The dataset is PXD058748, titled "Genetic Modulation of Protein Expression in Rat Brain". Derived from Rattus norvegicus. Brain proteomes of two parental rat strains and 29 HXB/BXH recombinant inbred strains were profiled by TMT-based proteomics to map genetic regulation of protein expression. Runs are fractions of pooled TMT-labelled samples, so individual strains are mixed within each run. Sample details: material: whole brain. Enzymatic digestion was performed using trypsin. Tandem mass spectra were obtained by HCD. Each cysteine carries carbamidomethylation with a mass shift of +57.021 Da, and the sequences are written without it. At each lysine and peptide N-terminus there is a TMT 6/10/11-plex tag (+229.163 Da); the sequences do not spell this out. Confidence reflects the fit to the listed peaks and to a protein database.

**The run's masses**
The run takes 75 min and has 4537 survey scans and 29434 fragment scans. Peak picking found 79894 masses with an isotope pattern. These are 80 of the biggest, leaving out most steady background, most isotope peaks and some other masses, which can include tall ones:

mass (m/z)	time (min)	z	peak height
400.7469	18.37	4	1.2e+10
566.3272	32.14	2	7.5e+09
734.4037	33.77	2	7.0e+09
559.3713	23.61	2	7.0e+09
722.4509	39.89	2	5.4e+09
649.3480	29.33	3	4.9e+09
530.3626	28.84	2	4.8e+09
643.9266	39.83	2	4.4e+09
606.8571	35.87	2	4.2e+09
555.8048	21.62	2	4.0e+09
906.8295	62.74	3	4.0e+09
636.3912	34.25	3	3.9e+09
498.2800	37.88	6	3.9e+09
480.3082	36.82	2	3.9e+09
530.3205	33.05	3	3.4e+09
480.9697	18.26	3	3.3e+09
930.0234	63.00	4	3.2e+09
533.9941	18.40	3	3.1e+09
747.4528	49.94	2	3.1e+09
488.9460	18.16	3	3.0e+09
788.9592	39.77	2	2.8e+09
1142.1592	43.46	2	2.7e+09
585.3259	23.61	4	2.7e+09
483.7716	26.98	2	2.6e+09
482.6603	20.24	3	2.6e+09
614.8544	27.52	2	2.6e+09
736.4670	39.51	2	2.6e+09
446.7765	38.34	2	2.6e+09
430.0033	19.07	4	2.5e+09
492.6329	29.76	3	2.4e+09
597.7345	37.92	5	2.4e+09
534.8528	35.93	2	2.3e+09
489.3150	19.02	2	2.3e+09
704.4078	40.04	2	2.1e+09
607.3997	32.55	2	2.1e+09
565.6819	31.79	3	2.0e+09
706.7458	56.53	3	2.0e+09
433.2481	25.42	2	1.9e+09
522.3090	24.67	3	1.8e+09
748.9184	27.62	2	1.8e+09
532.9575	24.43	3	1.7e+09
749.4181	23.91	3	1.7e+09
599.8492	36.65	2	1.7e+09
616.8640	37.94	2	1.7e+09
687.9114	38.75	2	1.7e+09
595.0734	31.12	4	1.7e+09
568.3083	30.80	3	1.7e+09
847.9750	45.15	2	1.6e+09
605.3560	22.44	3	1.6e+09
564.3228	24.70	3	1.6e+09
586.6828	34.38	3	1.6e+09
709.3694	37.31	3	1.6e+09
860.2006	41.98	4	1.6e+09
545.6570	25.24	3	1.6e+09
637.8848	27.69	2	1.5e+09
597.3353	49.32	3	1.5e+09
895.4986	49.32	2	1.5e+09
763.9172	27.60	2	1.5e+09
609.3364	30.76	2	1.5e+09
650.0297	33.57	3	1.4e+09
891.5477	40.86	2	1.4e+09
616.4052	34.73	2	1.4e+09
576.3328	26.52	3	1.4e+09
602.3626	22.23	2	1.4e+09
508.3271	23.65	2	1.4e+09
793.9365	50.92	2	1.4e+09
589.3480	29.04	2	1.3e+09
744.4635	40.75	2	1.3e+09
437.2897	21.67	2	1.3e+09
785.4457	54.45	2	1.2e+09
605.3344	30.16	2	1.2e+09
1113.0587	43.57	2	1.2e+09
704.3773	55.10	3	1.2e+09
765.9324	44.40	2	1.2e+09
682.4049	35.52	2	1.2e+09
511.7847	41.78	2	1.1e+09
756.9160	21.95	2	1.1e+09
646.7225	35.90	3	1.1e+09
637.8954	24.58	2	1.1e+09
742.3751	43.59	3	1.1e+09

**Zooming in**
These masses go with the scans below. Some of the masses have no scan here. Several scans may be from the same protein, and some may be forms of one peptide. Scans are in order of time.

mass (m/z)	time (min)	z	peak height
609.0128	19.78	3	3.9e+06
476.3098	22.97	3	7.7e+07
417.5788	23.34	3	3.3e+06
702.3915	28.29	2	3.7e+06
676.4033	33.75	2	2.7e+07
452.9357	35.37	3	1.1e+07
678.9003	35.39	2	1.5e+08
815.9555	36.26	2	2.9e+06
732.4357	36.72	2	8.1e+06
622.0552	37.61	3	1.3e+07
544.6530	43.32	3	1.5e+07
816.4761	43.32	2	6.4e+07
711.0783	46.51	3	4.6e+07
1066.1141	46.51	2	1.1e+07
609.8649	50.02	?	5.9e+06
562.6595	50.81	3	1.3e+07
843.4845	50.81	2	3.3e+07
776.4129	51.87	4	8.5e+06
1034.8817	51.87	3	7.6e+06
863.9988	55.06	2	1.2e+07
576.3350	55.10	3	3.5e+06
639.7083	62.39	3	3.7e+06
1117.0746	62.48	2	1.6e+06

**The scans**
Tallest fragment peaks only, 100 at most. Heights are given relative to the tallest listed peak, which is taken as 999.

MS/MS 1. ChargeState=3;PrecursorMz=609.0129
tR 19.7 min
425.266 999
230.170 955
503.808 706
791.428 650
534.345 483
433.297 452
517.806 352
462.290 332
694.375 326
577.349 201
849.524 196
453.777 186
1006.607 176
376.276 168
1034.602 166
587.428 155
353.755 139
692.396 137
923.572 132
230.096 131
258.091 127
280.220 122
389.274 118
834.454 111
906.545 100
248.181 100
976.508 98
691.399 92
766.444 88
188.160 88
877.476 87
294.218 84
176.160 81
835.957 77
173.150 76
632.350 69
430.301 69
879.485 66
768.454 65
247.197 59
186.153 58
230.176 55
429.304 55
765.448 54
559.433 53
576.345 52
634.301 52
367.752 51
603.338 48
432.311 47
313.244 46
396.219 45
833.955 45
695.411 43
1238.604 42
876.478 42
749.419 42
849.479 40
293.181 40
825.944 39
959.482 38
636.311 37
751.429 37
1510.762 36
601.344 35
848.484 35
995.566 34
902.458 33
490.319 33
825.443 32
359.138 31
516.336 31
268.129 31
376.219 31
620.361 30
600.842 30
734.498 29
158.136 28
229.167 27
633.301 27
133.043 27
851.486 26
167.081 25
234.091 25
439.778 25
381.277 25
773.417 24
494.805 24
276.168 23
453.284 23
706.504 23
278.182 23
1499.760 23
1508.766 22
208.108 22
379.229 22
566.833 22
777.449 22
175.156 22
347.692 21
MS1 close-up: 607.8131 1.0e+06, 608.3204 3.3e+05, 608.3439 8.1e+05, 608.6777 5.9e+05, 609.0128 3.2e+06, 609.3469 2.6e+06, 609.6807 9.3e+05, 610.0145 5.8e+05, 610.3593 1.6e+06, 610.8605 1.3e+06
Possible sequences:
- KFDGQPCTGK, 0.99
Protein: Complement factor properdin (Cfp, A0ABZ3NNK5)
Fragment matches: b3^2 = 425.266, cleaved tag = 230.170, y5 = 791.428, y3 = 534.345, y2 = 433.297, b5^2 = 517.806, y4 = 694.375, b3 = 849.524, b4^2 = 453.777, a5 = 1006.607, y1 = 376.276, b5 = 1034.602, b1 = 587.428, internal PC-CO = 230.096, internal PC = 258.091, b4 = 906.545, y7 = 976.508, b1^2 = 294.218, a1 = 559.433, b2^2 = 367.752, parent-NH3^3 = 603.338, y5^2 = 396.219, y9 = 1238.604, y7-NH3 = 959.482, y6-NH3 = 902.458, internal PCT = 359.138, y3-H2O = 516.336, b2 = 734.498, Imm-C(cam) = 133.043, y5-H2O = 773.417, a2 = 706.504, y4^2 = 347.692

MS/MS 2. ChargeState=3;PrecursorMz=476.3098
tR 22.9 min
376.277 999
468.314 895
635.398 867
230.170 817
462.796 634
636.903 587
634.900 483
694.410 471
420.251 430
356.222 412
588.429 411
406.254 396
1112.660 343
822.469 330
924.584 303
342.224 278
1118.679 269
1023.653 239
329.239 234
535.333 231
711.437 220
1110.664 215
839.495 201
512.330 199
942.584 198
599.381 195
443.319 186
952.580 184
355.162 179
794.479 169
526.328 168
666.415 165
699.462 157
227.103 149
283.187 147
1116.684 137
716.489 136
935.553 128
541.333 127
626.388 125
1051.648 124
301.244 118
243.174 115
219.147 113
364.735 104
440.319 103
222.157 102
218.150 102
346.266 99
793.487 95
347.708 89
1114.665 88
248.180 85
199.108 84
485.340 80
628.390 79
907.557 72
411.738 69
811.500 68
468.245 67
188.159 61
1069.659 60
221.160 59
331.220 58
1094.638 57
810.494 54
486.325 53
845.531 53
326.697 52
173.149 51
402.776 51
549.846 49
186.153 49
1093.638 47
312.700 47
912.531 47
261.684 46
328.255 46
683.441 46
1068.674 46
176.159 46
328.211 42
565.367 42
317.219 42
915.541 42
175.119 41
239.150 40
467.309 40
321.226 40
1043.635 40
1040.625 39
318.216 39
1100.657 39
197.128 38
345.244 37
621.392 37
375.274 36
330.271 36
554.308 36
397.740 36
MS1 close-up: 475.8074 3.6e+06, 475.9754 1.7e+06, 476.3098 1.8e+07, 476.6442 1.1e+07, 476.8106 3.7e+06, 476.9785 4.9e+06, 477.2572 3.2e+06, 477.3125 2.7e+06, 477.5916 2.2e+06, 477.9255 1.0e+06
Possible sequences:
- VRPEQLVK, 0.99
Protein: Inter alpha-trypsin inhibitor, heavy chain 4 (Itih4, F7EYF5)
Fragment matches: y1 = 376.277, b2-NH3 = 468.314, cleaved tag = 230.170, b4-NH3 = 694.410, b5^2 = 420.251, b4^2 = 356.222, y3 = 588.429, b5-NH3 = 822.469, a6 = 924.584, a7 = 1023.653, b1 = 329.239, b4 = 711.437, b5 = 839.495, y6 = 942.584, b6 = 952.580, internal PEQ = 355.162, b7^2 = 526.328, y4-NH3 = 699.462, internal PE = 227.103, b3-NH3^2 = 283.187, y4 = 716.489, b6-NH3 = 935.553, y7-NH3^2 = 541.333, b7 = 1051.648, a1 = 301.244, b2^2 = 243.174, b4-NH3^2 = 347.708, internal PE-CO = 199.108, b2 = 485.340, b5-NH3^2 = 411.738, a5 = 811.500, internal PEQL = 468.245, y5 = 845.531, y7^2 = 549.846, a4 = 683.441, b3-NH3 = 565.367

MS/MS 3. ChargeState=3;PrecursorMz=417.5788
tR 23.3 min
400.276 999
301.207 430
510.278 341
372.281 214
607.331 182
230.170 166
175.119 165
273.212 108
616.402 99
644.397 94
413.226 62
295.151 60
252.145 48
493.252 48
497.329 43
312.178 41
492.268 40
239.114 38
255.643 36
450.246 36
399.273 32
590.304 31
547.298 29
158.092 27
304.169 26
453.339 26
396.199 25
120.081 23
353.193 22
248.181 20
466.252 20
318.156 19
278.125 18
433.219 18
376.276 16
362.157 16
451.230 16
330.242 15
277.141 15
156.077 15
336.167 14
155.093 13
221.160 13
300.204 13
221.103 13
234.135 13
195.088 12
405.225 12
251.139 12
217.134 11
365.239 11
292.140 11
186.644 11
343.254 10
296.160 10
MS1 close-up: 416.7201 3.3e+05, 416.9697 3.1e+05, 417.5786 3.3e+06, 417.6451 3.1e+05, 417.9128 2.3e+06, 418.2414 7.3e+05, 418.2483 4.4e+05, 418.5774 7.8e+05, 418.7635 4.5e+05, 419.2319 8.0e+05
Possible sequences:
- AVPFPPTHR, 0.99
Protein: Serine/threonine-protein phosphatase 2B catalytic subunit beta isoform (Ppp3cb, P20651)
Fragment matches: b2 = 400.276, b1 = 301.207, y4 = 510.278, a2 = 372.281, y5 = 607.331, cleaved tag = 230.170, y1 = 175.119, a1 = 273.212, a4 = 616.402, b4 = 644.397, y3 = 413.226, y2-NH3 = 295.151, y4-NH3 = 493.252, b3 = 497.329, y2 = 312.178, y4-H2O = 492.268, internal TH = 239.114, y4^2 = 255.643, y5-NH3 = 590.304, y1-NH3 = 158.092, y5^2 = 304.169, y3-NH3 = 396.199, Imm-F = 120.081, internal PTH-H2O = 318.156, internal PPTH = 433.219, internal PTH = 336.167, internal TH-H2O = 221.103, internal PPT = 296.160

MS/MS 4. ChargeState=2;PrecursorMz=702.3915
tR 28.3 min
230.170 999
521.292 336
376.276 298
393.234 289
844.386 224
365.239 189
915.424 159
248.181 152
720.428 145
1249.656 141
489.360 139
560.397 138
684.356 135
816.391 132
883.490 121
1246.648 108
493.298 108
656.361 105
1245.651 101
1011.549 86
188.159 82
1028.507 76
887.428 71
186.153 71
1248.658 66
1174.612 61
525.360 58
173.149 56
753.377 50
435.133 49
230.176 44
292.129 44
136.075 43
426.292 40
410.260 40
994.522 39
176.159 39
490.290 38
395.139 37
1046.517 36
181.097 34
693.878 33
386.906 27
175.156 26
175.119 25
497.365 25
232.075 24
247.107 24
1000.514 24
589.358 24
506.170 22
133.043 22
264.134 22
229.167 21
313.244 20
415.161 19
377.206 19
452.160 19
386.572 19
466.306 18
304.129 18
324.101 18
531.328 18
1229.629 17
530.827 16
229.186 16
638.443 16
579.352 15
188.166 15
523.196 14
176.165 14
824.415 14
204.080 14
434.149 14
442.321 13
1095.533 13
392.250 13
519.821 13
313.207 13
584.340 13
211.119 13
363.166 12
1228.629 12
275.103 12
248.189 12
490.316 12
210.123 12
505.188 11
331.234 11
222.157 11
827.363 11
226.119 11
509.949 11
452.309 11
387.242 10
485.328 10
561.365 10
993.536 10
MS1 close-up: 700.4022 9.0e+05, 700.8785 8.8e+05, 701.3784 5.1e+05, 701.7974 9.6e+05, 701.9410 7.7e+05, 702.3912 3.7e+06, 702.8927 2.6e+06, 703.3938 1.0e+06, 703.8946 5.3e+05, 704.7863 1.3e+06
Possible sequences:
- YQYCALK, 0.99
Protein: FRY microtubule binding protein (Fry, A0A096MKB4)
Fragment matches: cleaved tag = 230.170, b2 = 521.292, y1 = 376.276, b1 = 393.234, b4 = 844.386, a1 = 365.239, b5 = 915.424, y4 = 720.428, y2 = 489.360, y3 = 560.397, b3 = 684.356, a4 = 816.391, y5 = 883.490, a2 = 493.298, a3 = 656.361, y6 = 1011.549, b6 = 1028.507, a5 = 887.428, internal QY = 292.129, Imm-Y = 136.075, y6-NH3 = 994.522, internal YCA = 395.139, parent-NH3^2 = 693.878, internal CA = 232.075, a6 = 1000.514, Imm-C(cam) = 133.043, internal QY-CO = 264.134, internal QYC = 452.160, internal YC = 324.101, internal QYCA = 523.196, internal CA-CO = 204.080, b4-NH3 = 827.363

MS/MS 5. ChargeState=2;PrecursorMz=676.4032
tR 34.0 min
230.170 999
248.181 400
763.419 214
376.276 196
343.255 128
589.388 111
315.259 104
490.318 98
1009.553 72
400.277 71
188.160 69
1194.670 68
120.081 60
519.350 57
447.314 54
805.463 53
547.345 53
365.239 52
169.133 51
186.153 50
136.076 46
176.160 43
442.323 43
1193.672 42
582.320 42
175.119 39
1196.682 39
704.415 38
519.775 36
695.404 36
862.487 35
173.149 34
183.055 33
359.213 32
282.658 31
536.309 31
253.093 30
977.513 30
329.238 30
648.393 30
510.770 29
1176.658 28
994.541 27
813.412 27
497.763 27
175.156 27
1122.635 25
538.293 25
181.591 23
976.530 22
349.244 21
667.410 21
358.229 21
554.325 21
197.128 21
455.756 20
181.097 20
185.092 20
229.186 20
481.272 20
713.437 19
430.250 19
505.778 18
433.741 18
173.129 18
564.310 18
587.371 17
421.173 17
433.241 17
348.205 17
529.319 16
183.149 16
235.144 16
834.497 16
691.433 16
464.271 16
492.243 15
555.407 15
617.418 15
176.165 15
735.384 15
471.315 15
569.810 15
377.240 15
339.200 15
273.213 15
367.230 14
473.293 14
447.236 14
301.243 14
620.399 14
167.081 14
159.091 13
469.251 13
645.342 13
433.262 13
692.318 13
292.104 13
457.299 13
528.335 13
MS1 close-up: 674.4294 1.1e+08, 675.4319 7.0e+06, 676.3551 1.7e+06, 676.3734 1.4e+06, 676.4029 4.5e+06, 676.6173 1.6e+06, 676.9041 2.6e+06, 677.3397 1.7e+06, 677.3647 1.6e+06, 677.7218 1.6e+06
Possible sequences:
- LGFTDVNK, 0.99
Protein: Transmembrane 9 superfamily member 4 (Tm9sf4, Q4KLL4)
Fragment matches: cleaved tag = 230.170, b5 = 763.419, y1 = 376.276, b1 = 343.255, y3 = 589.388, a1 = 315.259, y2 = 490.318, y7 = 1009.553, b2 = 400.277, Imm-F = 120.081, a3 = 519.350, y5 = 805.463, b3 = 547.345, y4 = 704.415, b6 = 862.487, b4 = 648.393, b7 = 976.530, internal GFTD = 421.173, a6 = 834.497, y2-NH3 = 473.293, a4 = 620.399

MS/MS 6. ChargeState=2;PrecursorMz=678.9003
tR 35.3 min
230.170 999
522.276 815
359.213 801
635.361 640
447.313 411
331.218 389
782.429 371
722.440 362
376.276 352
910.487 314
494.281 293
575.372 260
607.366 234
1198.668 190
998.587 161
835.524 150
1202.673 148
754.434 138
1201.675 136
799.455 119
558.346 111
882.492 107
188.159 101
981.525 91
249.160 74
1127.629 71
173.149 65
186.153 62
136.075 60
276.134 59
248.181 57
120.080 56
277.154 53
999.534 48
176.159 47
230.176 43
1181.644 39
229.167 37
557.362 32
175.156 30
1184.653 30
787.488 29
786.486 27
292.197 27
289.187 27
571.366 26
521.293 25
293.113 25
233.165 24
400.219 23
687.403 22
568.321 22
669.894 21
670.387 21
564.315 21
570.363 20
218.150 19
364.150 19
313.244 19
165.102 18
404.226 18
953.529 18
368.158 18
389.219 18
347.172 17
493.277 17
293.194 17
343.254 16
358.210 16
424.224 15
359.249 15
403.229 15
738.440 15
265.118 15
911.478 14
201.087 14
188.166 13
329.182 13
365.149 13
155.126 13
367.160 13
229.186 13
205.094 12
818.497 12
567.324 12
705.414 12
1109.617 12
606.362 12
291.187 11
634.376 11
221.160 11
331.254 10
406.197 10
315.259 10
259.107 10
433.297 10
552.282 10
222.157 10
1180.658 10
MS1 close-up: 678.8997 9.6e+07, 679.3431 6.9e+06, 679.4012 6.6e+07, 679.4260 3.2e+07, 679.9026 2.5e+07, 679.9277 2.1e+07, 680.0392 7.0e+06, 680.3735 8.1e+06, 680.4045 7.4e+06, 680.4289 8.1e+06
Possible sequences:
- EYLFQAK, 0.99
Protein: Spectrin beta chain (Sptbn1, A6JQC5)
Fragment matches: cleaved tag = 230.170, b2 = 522.276, b1 = 359.213, b3 = 635.361, y2 = 447.313, a1 = 331.218, b4 = 782.429, y4 = 722.440, y1 = 376.276, b5 = 910.487, a2 = 494.281, y3 = 575.372, a3 = 607.366, y6 = 998.587, y5 = 835.524, a4 = 754.434, y3-NH3 = 558.346, a5 = 882.492, b6 = 981.525, internal YL-CO = 249.160, Imm-Y = 136.075, internal FQ = 276.134, Imm-F = 120.080, internal YL = 277.154, y3-H2O = 557.362, parent-H2O^2 = 669.894, parent-NH3^2 = 670.387, a6 = 953.529, internal LFQ = 389.219, internal FQA = 347.172, internal YLF = 424.224, y1-NH3 = 359.249, y5-NH3 = 818.497, y4-NH3 = 705.414, internal YLFQ = 552.282

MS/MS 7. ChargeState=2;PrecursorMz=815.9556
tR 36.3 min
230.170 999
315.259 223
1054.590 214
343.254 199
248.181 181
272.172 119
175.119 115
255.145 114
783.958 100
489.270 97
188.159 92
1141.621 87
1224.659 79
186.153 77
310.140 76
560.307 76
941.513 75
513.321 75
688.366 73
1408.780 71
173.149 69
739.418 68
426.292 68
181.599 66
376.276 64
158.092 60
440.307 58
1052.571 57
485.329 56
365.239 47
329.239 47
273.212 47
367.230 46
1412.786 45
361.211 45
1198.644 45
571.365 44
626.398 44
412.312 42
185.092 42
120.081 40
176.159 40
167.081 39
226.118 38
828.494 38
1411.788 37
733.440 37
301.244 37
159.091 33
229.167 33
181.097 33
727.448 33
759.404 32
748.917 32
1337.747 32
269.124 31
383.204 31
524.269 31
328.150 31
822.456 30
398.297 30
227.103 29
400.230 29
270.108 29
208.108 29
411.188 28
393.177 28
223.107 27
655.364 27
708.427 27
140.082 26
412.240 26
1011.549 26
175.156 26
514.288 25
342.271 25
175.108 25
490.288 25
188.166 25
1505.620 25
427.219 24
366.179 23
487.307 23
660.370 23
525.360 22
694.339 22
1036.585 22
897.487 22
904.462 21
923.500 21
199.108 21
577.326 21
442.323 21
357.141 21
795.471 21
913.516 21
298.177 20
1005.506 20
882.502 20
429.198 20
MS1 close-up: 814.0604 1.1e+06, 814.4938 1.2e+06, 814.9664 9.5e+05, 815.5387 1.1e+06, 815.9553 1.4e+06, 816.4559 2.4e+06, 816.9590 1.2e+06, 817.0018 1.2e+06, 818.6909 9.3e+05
Possible sequences:
- LM(+15.99)SPETTLLQPR, 0.99
Protein: DEP domain containing MTOR-interacting protein (Deptor, F1M8Y4)
Fragment matches: cleaved tag = 230.170, a1 = 315.259, y9 = 1054.590, b1 = 343.254, y2 = 272.172, y1 = 175.119, y2-NH3 = 255.145, parent-CH4SO^2 = 783.958, y10 = 1141.621, y11-CH4SO = 1224.659, internal PET-H2O = 310.140, b7-CH4SO = 941.513, b3-CH4SO = 513.321, b5-CH4SO = 739.418, b2-CH4SO = 426.292, y1-NH3 = 158.092, y5 = 626.398, y7 = 828.494, y6 = 727.448, y3-NH3 = 383.204, internal PET = 328.150, y3 = 400.230, internal PETTLL = 655.364, b2 = 490.288, y9-H2O = 1036.585, b6 = 904.462, b3 = 577.326, b7 = 1005.506, internal PETT = 429.198

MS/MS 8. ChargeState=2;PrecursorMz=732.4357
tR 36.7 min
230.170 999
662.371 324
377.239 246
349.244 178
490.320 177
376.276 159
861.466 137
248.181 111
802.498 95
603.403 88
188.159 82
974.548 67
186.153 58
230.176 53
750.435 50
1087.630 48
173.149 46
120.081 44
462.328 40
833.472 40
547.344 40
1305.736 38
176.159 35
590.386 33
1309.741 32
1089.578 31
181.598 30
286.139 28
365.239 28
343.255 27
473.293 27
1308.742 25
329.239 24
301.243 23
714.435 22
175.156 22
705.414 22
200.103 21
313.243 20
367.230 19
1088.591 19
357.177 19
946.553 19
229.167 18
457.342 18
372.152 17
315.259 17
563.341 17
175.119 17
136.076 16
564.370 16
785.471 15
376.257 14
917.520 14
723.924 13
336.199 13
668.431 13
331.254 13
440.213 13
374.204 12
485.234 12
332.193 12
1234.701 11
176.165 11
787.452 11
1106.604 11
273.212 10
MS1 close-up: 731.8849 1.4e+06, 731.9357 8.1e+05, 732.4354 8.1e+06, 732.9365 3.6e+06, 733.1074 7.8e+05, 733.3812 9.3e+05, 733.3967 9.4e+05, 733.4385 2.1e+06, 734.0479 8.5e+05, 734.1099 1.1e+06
Possible sequences:
- FLGDAQLNK, 0.99
Protein: Meiosis regulator for oocyte development (Mios, D3Z9C0)
Fragment matches: cleaved tag = 230.170, b4 = 662.371, b1 = 377.239, a1 = 349.244, b2 = 490.320, y1 = 376.276, b6 = 861.466, y5 = 802.498, y3 = 603.403, b7 = 974.548, y8 = 1087.630, Imm-F = 120.081, a2 = 462.328, a6 = 833.472, b3 = 547.344, internal LGD = 286.139, y2-NH3 = 473.293, y4-NH3 = 714.435, internal AQ = 200.103, b8 = 1088.591, internal LGDA = 357.177, a7 = 946.553, internal GDAQ = 372.152, y5-NH3 = 785.471, y6 = 917.520, parent-NH3^2 = 723.924

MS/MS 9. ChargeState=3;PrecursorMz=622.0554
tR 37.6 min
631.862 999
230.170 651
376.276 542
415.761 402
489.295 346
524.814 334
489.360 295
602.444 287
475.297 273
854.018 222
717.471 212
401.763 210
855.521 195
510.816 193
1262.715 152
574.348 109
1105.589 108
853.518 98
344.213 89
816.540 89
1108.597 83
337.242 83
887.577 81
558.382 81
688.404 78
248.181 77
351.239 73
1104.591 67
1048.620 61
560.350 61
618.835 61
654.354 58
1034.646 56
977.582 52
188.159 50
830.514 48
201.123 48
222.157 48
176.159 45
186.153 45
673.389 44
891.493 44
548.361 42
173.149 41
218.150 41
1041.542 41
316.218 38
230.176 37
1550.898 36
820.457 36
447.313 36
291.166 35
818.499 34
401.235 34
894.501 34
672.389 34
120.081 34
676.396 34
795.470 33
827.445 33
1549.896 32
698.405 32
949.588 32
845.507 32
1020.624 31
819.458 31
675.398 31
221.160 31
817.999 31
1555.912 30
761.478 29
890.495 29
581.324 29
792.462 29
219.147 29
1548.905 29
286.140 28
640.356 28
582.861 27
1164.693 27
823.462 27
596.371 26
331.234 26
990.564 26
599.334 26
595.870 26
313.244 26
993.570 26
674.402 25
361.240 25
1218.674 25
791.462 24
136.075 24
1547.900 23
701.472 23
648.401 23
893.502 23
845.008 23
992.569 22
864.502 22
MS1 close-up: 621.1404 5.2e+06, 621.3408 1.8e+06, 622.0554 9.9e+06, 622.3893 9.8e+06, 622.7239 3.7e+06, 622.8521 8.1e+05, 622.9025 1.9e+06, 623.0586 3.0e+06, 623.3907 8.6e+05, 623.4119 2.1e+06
Possible sequences:
- NKEFAVDIIK, 0.99
Protein: inorganic diphosphatase (Ppa1, Q499R7)
Fragment matches: b7^2 = 631.862, cleaved tag = 230.170, y1 = 376.276, b3^2 = 415.761, b4^2 = 489.295, b5^2 = 524.814, y2 = 489.360, y3 = 602.444, y4 = 717.471, b7 = 1262.715, b6^2 = 574.348, b1 = 344.213, y5 = 816.540, y6 = 887.577, b8^2 = 688.404, b2^2 = 351.239, b5 = 1048.620, y7 = 1034.646, b4 = 977.582, b3 = 830.514, a1 = 316.218, Imm-F = 120.081, a4 = 949.588, a5 = 1020.624, internal AVD = 286.140, b2 = 701.472

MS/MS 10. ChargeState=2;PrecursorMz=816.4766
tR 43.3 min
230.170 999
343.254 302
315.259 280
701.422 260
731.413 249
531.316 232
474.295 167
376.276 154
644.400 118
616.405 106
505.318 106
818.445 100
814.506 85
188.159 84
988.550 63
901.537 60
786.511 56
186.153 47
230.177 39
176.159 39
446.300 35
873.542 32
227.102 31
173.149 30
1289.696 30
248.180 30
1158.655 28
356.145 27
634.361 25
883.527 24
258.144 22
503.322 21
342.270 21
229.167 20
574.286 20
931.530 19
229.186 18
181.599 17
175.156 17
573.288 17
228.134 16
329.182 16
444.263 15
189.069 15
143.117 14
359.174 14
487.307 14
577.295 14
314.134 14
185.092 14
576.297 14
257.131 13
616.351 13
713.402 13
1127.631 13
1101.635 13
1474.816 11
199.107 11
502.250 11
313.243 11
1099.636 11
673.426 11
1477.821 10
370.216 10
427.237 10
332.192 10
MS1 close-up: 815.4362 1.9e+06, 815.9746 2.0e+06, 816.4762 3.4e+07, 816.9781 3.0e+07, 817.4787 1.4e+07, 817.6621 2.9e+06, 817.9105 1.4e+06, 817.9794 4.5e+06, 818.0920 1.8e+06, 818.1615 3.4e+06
Possible sequences:
- IMGLGLSPEEK, 0.99
Protein: Apoptosis-inducing factor 1, mitochondrial (Aifm1, Q9JM53)
Fragment matches: cleaved tag = 230.170, b1 = 343.254, a1 = 315.259, b5 = 701.422, y4 = 731.413, b3 = 531.316, b2 = 474.295, y1 = 376.276, b4 = 644.400, a4 = 616.405, y2 = 505.318, y5 = 818.445, b6 = 814.506, y7 = 988.550, b7 = 901.537, a6 = 786.511, a2 = 446.300, a7 = 873.542, internal PE = 227.102, y10 = 1289.696, y9 = 1158.655, internal PEE = 356.145, y3 = 634.361, b7-H2O = 883.527, internal GLS = 258.144, a3 = 503.322, y6 = 931.530, internal GLG = 228.134, internal MG = 189.069, internal MGLG = 359.174, y2-H2O = 487.307, internal SPE = 314.134, internal SP = 185.092, y3-H2O = 616.351, y4-H2O = 713.402, b9 = 1127.631, y8 = 1101.635, internal PE-CO = 199.107, a9 = 1099.636, a5 = 673.426

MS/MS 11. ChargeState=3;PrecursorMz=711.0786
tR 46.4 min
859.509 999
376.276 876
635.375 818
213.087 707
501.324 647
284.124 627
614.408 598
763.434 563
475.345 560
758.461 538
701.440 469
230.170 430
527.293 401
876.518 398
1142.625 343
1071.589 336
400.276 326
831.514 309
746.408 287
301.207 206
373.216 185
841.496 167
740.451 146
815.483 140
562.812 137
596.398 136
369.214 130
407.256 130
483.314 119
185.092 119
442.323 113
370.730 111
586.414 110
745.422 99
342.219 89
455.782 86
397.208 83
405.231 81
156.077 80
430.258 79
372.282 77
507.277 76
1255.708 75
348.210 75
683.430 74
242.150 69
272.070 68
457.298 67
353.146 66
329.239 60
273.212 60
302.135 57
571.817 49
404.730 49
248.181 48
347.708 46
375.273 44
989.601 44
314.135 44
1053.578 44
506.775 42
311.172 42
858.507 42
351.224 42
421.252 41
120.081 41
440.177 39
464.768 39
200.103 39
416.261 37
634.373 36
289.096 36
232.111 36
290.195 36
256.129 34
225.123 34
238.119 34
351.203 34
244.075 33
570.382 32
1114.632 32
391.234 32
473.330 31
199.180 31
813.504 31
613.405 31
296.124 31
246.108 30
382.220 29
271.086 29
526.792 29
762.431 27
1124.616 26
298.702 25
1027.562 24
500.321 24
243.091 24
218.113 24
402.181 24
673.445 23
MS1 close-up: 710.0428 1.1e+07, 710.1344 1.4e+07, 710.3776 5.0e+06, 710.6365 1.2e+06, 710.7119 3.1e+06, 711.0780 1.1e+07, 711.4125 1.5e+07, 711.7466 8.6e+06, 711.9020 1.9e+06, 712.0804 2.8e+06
Possible sequences:
- AVTISGTPDAIIQCVK, 0.99
Protein: Poly(rC) binding protein 3 (Pcbp3, A0ABK0LBV7)
Fragment matches: b7 = 859.509, y1 = 376.276, y3 = 635.375, internal PD = 213.087, b3 = 501.324, internal PDA = 284.124, b4 = 614.408, y4 = 763.434, y2 = 475.345, b6 = 758.461, b5 = 701.440, cleaved tag = 230.170, y5 = 876.518, b10 = 1142.625, b9 = 1071.589, b2 = 400.276, a7 = 831.514, y4-NH3 = 746.408, b1 = 301.207, b7-H2O = 841.496, b6-H2O = 740.451, b4-H2O = 596.398, b3-H2O = 483.314, internal PD-CO = 185.092, a4 = 586.414, y4-H2O = 745.422, internal PDAI = 397.208, a2 = 372.282, b11 = 1255.708, b5-H2O = 683.430, internal IQ = 242.150, a1 = 273.212, y6 = 989.601, internal TPD = 314.135, b9-H2O = 1053.578, internal QC = 289.096, internal GTP = 256.129, internal GTP-H2O = 238.119, a10 = 1114.632, a3 = 473.330, internal TPD-H2O = 296.124, internal SGT = 246.108, y4^2 = 382.220, b10-H2O = 1124.616, internal IQC = 402.181, a5 = 673.445

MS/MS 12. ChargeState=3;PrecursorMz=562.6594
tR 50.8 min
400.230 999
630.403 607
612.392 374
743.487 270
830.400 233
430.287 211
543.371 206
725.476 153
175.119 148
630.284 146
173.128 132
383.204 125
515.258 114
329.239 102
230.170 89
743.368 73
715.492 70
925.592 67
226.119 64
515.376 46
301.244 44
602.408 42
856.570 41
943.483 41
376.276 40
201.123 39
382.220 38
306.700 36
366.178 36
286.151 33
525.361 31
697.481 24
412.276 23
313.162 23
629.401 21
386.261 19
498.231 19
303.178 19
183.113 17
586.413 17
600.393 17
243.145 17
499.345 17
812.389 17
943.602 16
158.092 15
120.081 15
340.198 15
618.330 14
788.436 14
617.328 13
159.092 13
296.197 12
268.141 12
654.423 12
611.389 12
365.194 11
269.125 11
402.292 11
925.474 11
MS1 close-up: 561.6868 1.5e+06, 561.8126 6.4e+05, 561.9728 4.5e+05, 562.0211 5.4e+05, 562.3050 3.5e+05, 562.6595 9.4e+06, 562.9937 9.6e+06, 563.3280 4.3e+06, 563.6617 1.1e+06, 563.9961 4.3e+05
Possible sequences:
- VTISLLSLDDPQR, 0.99
Protein: Inter alpha-trypsin inhibitor, heavy chain 4 (Itih4, F7EYF5)
Fragment matches: y3 = 400.230, b4 = 630.403, b4-H2O = 612.392, b5 = 743.487, y7 = 830.400, b2 = 430.287, b3 = 543.371, b5-H2O = 725.476, y1 = 175.119, y5 = 630.284, internal IS-CO = 173.128, y3-NH3 = 383.204, y4 = 515.258, b1 = 329.239, cleaved tag = 230.170, y6 = 743.368, a5 = 715.492, b7-H2O = 925.592, internal PQ = 226.119, a3 = 515.376, a1 = 301.244, a4 = 602.408, b6 = 856.570, y8 = 943.483, internal IS = 201.123, y3-H2O = 382.220, y2-NH3 = 286.151, b3-H2O = 525.361, b2-H2O = 412.276, y4-NH3 = 498.231, y2 = 303.178, internal IS-H2O = 183.113, y7-H2O = 812.389, b7 = 943.602, y1-NH3 = 158.092, a2 = 402.292, y8-H2O = 925.474

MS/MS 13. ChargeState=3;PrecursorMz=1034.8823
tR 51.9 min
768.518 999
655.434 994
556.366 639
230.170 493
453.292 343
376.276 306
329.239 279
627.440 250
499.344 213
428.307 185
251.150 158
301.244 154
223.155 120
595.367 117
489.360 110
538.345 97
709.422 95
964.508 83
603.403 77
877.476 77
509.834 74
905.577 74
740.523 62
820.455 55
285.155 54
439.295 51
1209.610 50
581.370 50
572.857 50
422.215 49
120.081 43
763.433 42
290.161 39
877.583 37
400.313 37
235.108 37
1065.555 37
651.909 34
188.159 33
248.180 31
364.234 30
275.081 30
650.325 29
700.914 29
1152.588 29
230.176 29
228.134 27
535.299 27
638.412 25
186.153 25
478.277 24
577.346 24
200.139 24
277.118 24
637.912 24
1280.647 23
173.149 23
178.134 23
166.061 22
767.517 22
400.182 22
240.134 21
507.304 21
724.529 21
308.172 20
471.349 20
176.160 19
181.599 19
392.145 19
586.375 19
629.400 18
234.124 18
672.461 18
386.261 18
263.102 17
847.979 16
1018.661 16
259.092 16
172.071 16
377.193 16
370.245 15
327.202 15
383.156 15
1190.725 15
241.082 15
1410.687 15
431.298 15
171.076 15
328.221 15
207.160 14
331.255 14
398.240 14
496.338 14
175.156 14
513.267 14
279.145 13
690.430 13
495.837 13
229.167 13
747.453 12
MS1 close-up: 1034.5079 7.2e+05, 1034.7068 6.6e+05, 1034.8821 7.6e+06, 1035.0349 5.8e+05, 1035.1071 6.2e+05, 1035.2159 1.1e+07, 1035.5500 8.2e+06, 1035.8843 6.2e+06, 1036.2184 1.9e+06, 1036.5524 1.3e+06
Possible sequences:
- VVAGVLHLGNIDFEEAGSTSGGCNLK, 0.99
Protein: Unconventional myosin-VI (Myo6, A0A8I6ACM8)
Fragment matches: b6 = 768.518, b5 = 655.434, b4 = 556.366, cleaved tag = 230.170, b7^2 = 453.292, y1 = 376.276, b1 = 329.239, a5 = 627.440, b3 = 499.344, b2 = 428.307, internal LH = 251.150, a1 = 301.244, internal LH-CO = 223.155, b10^2 = 595.367, y2 = 489.360, b9^2 = 538.345, b12^2 = 709.422, y7 = 964.508, y3 = 603.403, y6 = 877.476, b8^2 = 509.834, b7 = 905.577, a6 = 740.523, y5 = 820.455, internal LGN = 285.155, y10 = 1209.610, internal HLGN = 422.215, Imm-F = 120.081, y4 = 763.433, a7 = 877.583, a2 = 400.313, internal DF-CO = 235.108, y8 = 1065.555, b11^2 = 651.909, internal LHL = 364.234, internal CN = 275.081, b12-NH3^2 = 700.914, y9 = 1152.588, internal NI = 228.134, internal NI-CO = 200.139, internal FE = 277.118, y11 = 1280.647, internal GNID = 400.182, internal HLG = 308.172, a3 = 471.349, internal DFE = 392.145, y3-NH3 = 586.375, internal DF = 263.102, b8 = 1018.661, internal EE = 259.092, internal GN = 172.071, internal VAGV = 327.202, internal EE-H2O = 241.082, internal LGNI = 398.240

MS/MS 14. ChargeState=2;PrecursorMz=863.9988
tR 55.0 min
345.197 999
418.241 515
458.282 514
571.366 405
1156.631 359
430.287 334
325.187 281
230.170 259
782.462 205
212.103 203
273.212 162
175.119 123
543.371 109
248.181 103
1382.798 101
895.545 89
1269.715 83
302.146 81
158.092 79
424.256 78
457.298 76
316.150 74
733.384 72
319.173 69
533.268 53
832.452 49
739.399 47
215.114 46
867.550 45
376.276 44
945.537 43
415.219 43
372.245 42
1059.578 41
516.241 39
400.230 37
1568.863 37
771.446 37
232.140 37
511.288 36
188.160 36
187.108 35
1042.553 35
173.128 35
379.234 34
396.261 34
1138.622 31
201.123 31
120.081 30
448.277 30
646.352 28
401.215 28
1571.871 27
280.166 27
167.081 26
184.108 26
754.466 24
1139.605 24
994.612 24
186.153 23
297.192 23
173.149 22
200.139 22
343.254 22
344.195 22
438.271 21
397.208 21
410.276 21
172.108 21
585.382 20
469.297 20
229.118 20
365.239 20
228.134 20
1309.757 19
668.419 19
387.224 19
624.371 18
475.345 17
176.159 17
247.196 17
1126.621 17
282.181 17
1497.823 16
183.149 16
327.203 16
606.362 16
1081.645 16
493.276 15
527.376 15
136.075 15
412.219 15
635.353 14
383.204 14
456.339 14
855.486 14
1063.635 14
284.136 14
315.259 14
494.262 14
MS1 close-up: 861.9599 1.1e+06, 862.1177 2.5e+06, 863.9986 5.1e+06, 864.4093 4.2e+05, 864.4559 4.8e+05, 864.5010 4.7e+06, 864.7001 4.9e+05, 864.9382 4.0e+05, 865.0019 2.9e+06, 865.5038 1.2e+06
Possible sequences:
- DILPNLVSLDVSGR, 0.99
Protein: Zyg-11 family member B, cell cycle regulator (Zyg11b, F1M8P2)
Fragment matches: b1 = 345.197, y4 = 418.241, b2 = 458.282, b3 = 571.366, y11 = 1156.631, a2 = 430.287, internal LPN = 325.187, cleaved tag = 230.170, b5 = 782.462, internal PN = 212.103, y1 = 175.119, a3 = 543.371, y13 = 1382.798, b6 = 895.545, y12 = 1269.715, y3-NH3 = 302.146, y1-NH3 = 158.092, internal PNLV = 424.256, internal SLD = 316.150, y7 = 733.384, y3 = 319.173, y5 = 533.268, y8 = 832.452, y2-NH3 = 215.114, a6 = 867.550, y9 = 945.537, internal VSLD = 415.219, y10 = 1059.578, y5-NH3 = 516.241, y4-H2O = 400.230, y2 = 232.140, internal PNLVS = 511.288, internal VS = 187.108, y10-NH3 = 1042.553, internal SL-CO = 173.128, y11-H2O = 1138.622, internal SL = 201.123, y6 = 646.352, y4-NH3 = 401.215, internal PN-CO = 184.108, a5 = 754.466, y11-NH3 = 1139.605, b7 = 994.612, internal NL-CO = 200.139, internal ILPN = 438.271, internal LD = 229.118, internal NL = 228.134, b10 = 1309.757, b4 = 668.419, internal PNLVSL = 624.371, internal NLV = 327.203, b8 = 1081.645, parent-NH3^2 = 855.486, b8-H2O = 1063.635

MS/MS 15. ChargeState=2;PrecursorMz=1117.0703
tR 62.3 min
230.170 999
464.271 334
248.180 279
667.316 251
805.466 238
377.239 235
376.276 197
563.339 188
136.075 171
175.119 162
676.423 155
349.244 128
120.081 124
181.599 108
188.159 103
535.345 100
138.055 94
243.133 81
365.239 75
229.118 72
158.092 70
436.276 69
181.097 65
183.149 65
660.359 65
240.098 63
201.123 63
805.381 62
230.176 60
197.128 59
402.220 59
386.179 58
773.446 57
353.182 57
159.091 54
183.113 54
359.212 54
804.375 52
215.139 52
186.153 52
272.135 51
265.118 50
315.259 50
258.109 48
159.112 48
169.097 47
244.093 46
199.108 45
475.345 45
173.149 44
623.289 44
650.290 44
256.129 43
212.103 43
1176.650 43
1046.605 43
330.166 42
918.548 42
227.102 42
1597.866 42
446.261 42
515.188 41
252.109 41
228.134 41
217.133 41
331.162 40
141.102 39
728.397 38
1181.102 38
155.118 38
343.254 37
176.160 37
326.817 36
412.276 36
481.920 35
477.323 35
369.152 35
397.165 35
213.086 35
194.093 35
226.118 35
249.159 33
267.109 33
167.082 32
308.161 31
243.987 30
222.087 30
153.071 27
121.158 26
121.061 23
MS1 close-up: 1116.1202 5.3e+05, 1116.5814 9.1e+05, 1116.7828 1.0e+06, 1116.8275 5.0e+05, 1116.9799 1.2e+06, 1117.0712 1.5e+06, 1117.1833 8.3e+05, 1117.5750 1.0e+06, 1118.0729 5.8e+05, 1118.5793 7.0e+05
Possible sequences:
- FSVLELQEYLDTYNNR, 0.99
Protein: FRY microtubule binding protein (Fry, A0A096MKB4)
Fragment matches: cleaved tag = 230.170, b2 = 464.271, y5 = 667.316, b5 = 805.466, b1 = 377.239, b3 = 563.339, Imm-Y = 136.075, y1 = 175.119, b4 = 676.423, a1 = 349.244, Imm-F = 120.081, a3 = 535.345, y1-NH3 = 158.092, a2 = 436.276, y3-NH3 = 386.179, y2-NH3 = 272.135, y5-NH3 = 650.290, b7 = 1046.605, internal LDT = 330.166, b6 = 918.548, b2-H2O = 446.261

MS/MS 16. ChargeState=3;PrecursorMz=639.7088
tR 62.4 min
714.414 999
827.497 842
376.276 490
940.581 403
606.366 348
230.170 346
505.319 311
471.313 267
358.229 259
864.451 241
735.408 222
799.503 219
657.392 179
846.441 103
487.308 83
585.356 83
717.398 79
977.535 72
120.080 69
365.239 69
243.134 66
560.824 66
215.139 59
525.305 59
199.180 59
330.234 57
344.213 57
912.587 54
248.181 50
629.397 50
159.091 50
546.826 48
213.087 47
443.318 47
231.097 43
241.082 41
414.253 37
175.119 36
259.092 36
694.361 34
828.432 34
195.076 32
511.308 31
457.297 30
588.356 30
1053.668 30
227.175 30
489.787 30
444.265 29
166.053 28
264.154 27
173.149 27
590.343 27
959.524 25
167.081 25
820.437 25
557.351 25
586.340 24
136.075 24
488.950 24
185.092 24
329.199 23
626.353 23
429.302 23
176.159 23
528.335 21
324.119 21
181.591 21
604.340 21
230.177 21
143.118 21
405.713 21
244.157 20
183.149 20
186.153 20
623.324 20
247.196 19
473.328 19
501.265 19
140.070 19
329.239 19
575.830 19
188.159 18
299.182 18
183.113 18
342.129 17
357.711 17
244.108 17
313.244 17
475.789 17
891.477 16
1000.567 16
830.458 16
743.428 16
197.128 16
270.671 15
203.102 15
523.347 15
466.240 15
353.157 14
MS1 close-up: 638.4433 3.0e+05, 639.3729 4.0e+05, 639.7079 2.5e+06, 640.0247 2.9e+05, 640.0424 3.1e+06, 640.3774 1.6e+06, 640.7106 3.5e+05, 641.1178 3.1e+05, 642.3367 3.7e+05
Possible sequences:
- QLWGLLIEETEK, 0.99
Protein: Spectrin beta chain (Sptbn1, A6JQC5)
Fragment matches: b4 = 714.414, b5 = 827.497, y1 = 376.276, b6 = 940.581, y3 = 606.366, cleaved tag = 230.170, y2 = 505.319, b2 = 471.313, b1 = 358.229, y5 = 864.451, y4 = 735.408, a5 = 799.503, b3 = 657.392, y5-H2O = 846.441, y2-H2O = 487.308, y4-H2O = 717.398, y6 = 977.535, internal IE = 243.134, internal IE-CO = 215.139, internal LL-CO = 199.180, a1 = 330.234, a6 = 912.587, a3 = 629.397, Imm-W = 159.091, internal ET-H2O = 213.087, a2 = 443.318, internal ET = 231.097, internal EE-H2O = 241.082, internal EE = 259.092, y3-H2O = 588.356, b7 = 1053.668, internal LL = 227.175, y6-H2O = 959.524, y2-H2O^2 = 244.157, internal WG = 244.108, internal ET-CO = 203.102

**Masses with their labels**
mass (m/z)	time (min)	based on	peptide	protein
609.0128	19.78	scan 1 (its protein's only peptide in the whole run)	KFDGQPCTGK	Cfp (rests on one peptide)
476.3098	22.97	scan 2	VRPEQLVK	Itih4
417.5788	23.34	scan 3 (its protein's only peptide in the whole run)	AVPFPPTHR	Ppp3cb (rests on one peptide)
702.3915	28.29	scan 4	YQYCALK	Fry
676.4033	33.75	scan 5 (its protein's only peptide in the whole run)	LGFTDVNK	Tm9sf4 (rests on one peptide)
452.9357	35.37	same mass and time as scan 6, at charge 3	EYLFQAK	Sptbn1
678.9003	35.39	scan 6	EYLFQAK	Sptbn1
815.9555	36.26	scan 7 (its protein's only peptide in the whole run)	LM(+15.99)SPETTLLQPR	Deptor (rests on one peptide)
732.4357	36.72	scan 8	FLGDAQLNK	Mios
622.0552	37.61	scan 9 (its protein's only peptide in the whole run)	NKEFAVDIIK	Ppa1 (rests on one peptide)
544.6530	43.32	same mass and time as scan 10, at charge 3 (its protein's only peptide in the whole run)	IMGLGLSPEEK	Aifm1 (rests on one peptide)
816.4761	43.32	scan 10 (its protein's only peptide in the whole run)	IMGLGLSPEEK	Aifm1 (rests on one peptide)
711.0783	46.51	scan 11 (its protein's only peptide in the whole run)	AVTISGTPDAIIQCVK	Pcbp3 (rests on one peptide)
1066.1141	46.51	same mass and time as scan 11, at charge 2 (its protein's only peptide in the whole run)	AVTISGTPDAIIQCVK	Pcbp3 (rests on one peptide)
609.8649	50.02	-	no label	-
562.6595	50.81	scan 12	VTISLLSLDDPQR	Itih4
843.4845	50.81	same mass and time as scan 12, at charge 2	VTISLLSLDDPQR	Itih4
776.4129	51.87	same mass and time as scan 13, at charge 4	VVAGVLHLGNIDFEEAGSTSGGCNLK	Myo6
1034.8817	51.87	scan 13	VVAGVLHLGNIDFEEAGSTSGGCNLK	Myo6
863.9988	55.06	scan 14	DILPNLVSLDVSGR	Zyg11b
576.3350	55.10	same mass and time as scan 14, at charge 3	DILPNLVSLDVSGR	Zyg11b
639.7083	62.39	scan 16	QLWGLLIEETEK	Sptbn1
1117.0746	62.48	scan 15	FSVLELQEYLDTYNNR	Fry

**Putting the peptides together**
- Scans 2 and 12: 2 peptides of Inter alpha-trypsin inhibitor, heavy chain 4 (Itih4, F7EYF5). These scans cover residues 163-170 and 852-864 of its 933 residues.
- Scans 4 and 15: 2 peptides of FRY microtubule binding protein (Fry, A0A096MKB4). These scans cover residues 1198-1204 and 2817-2832 of its 3056 residues.
- Scans 6 and 16: 2 peptides of Spectrin beta chain (Sptbn1, A6JQC5). These scans cover residues 1572-1583 and 2283-2289 of its 2363 residues.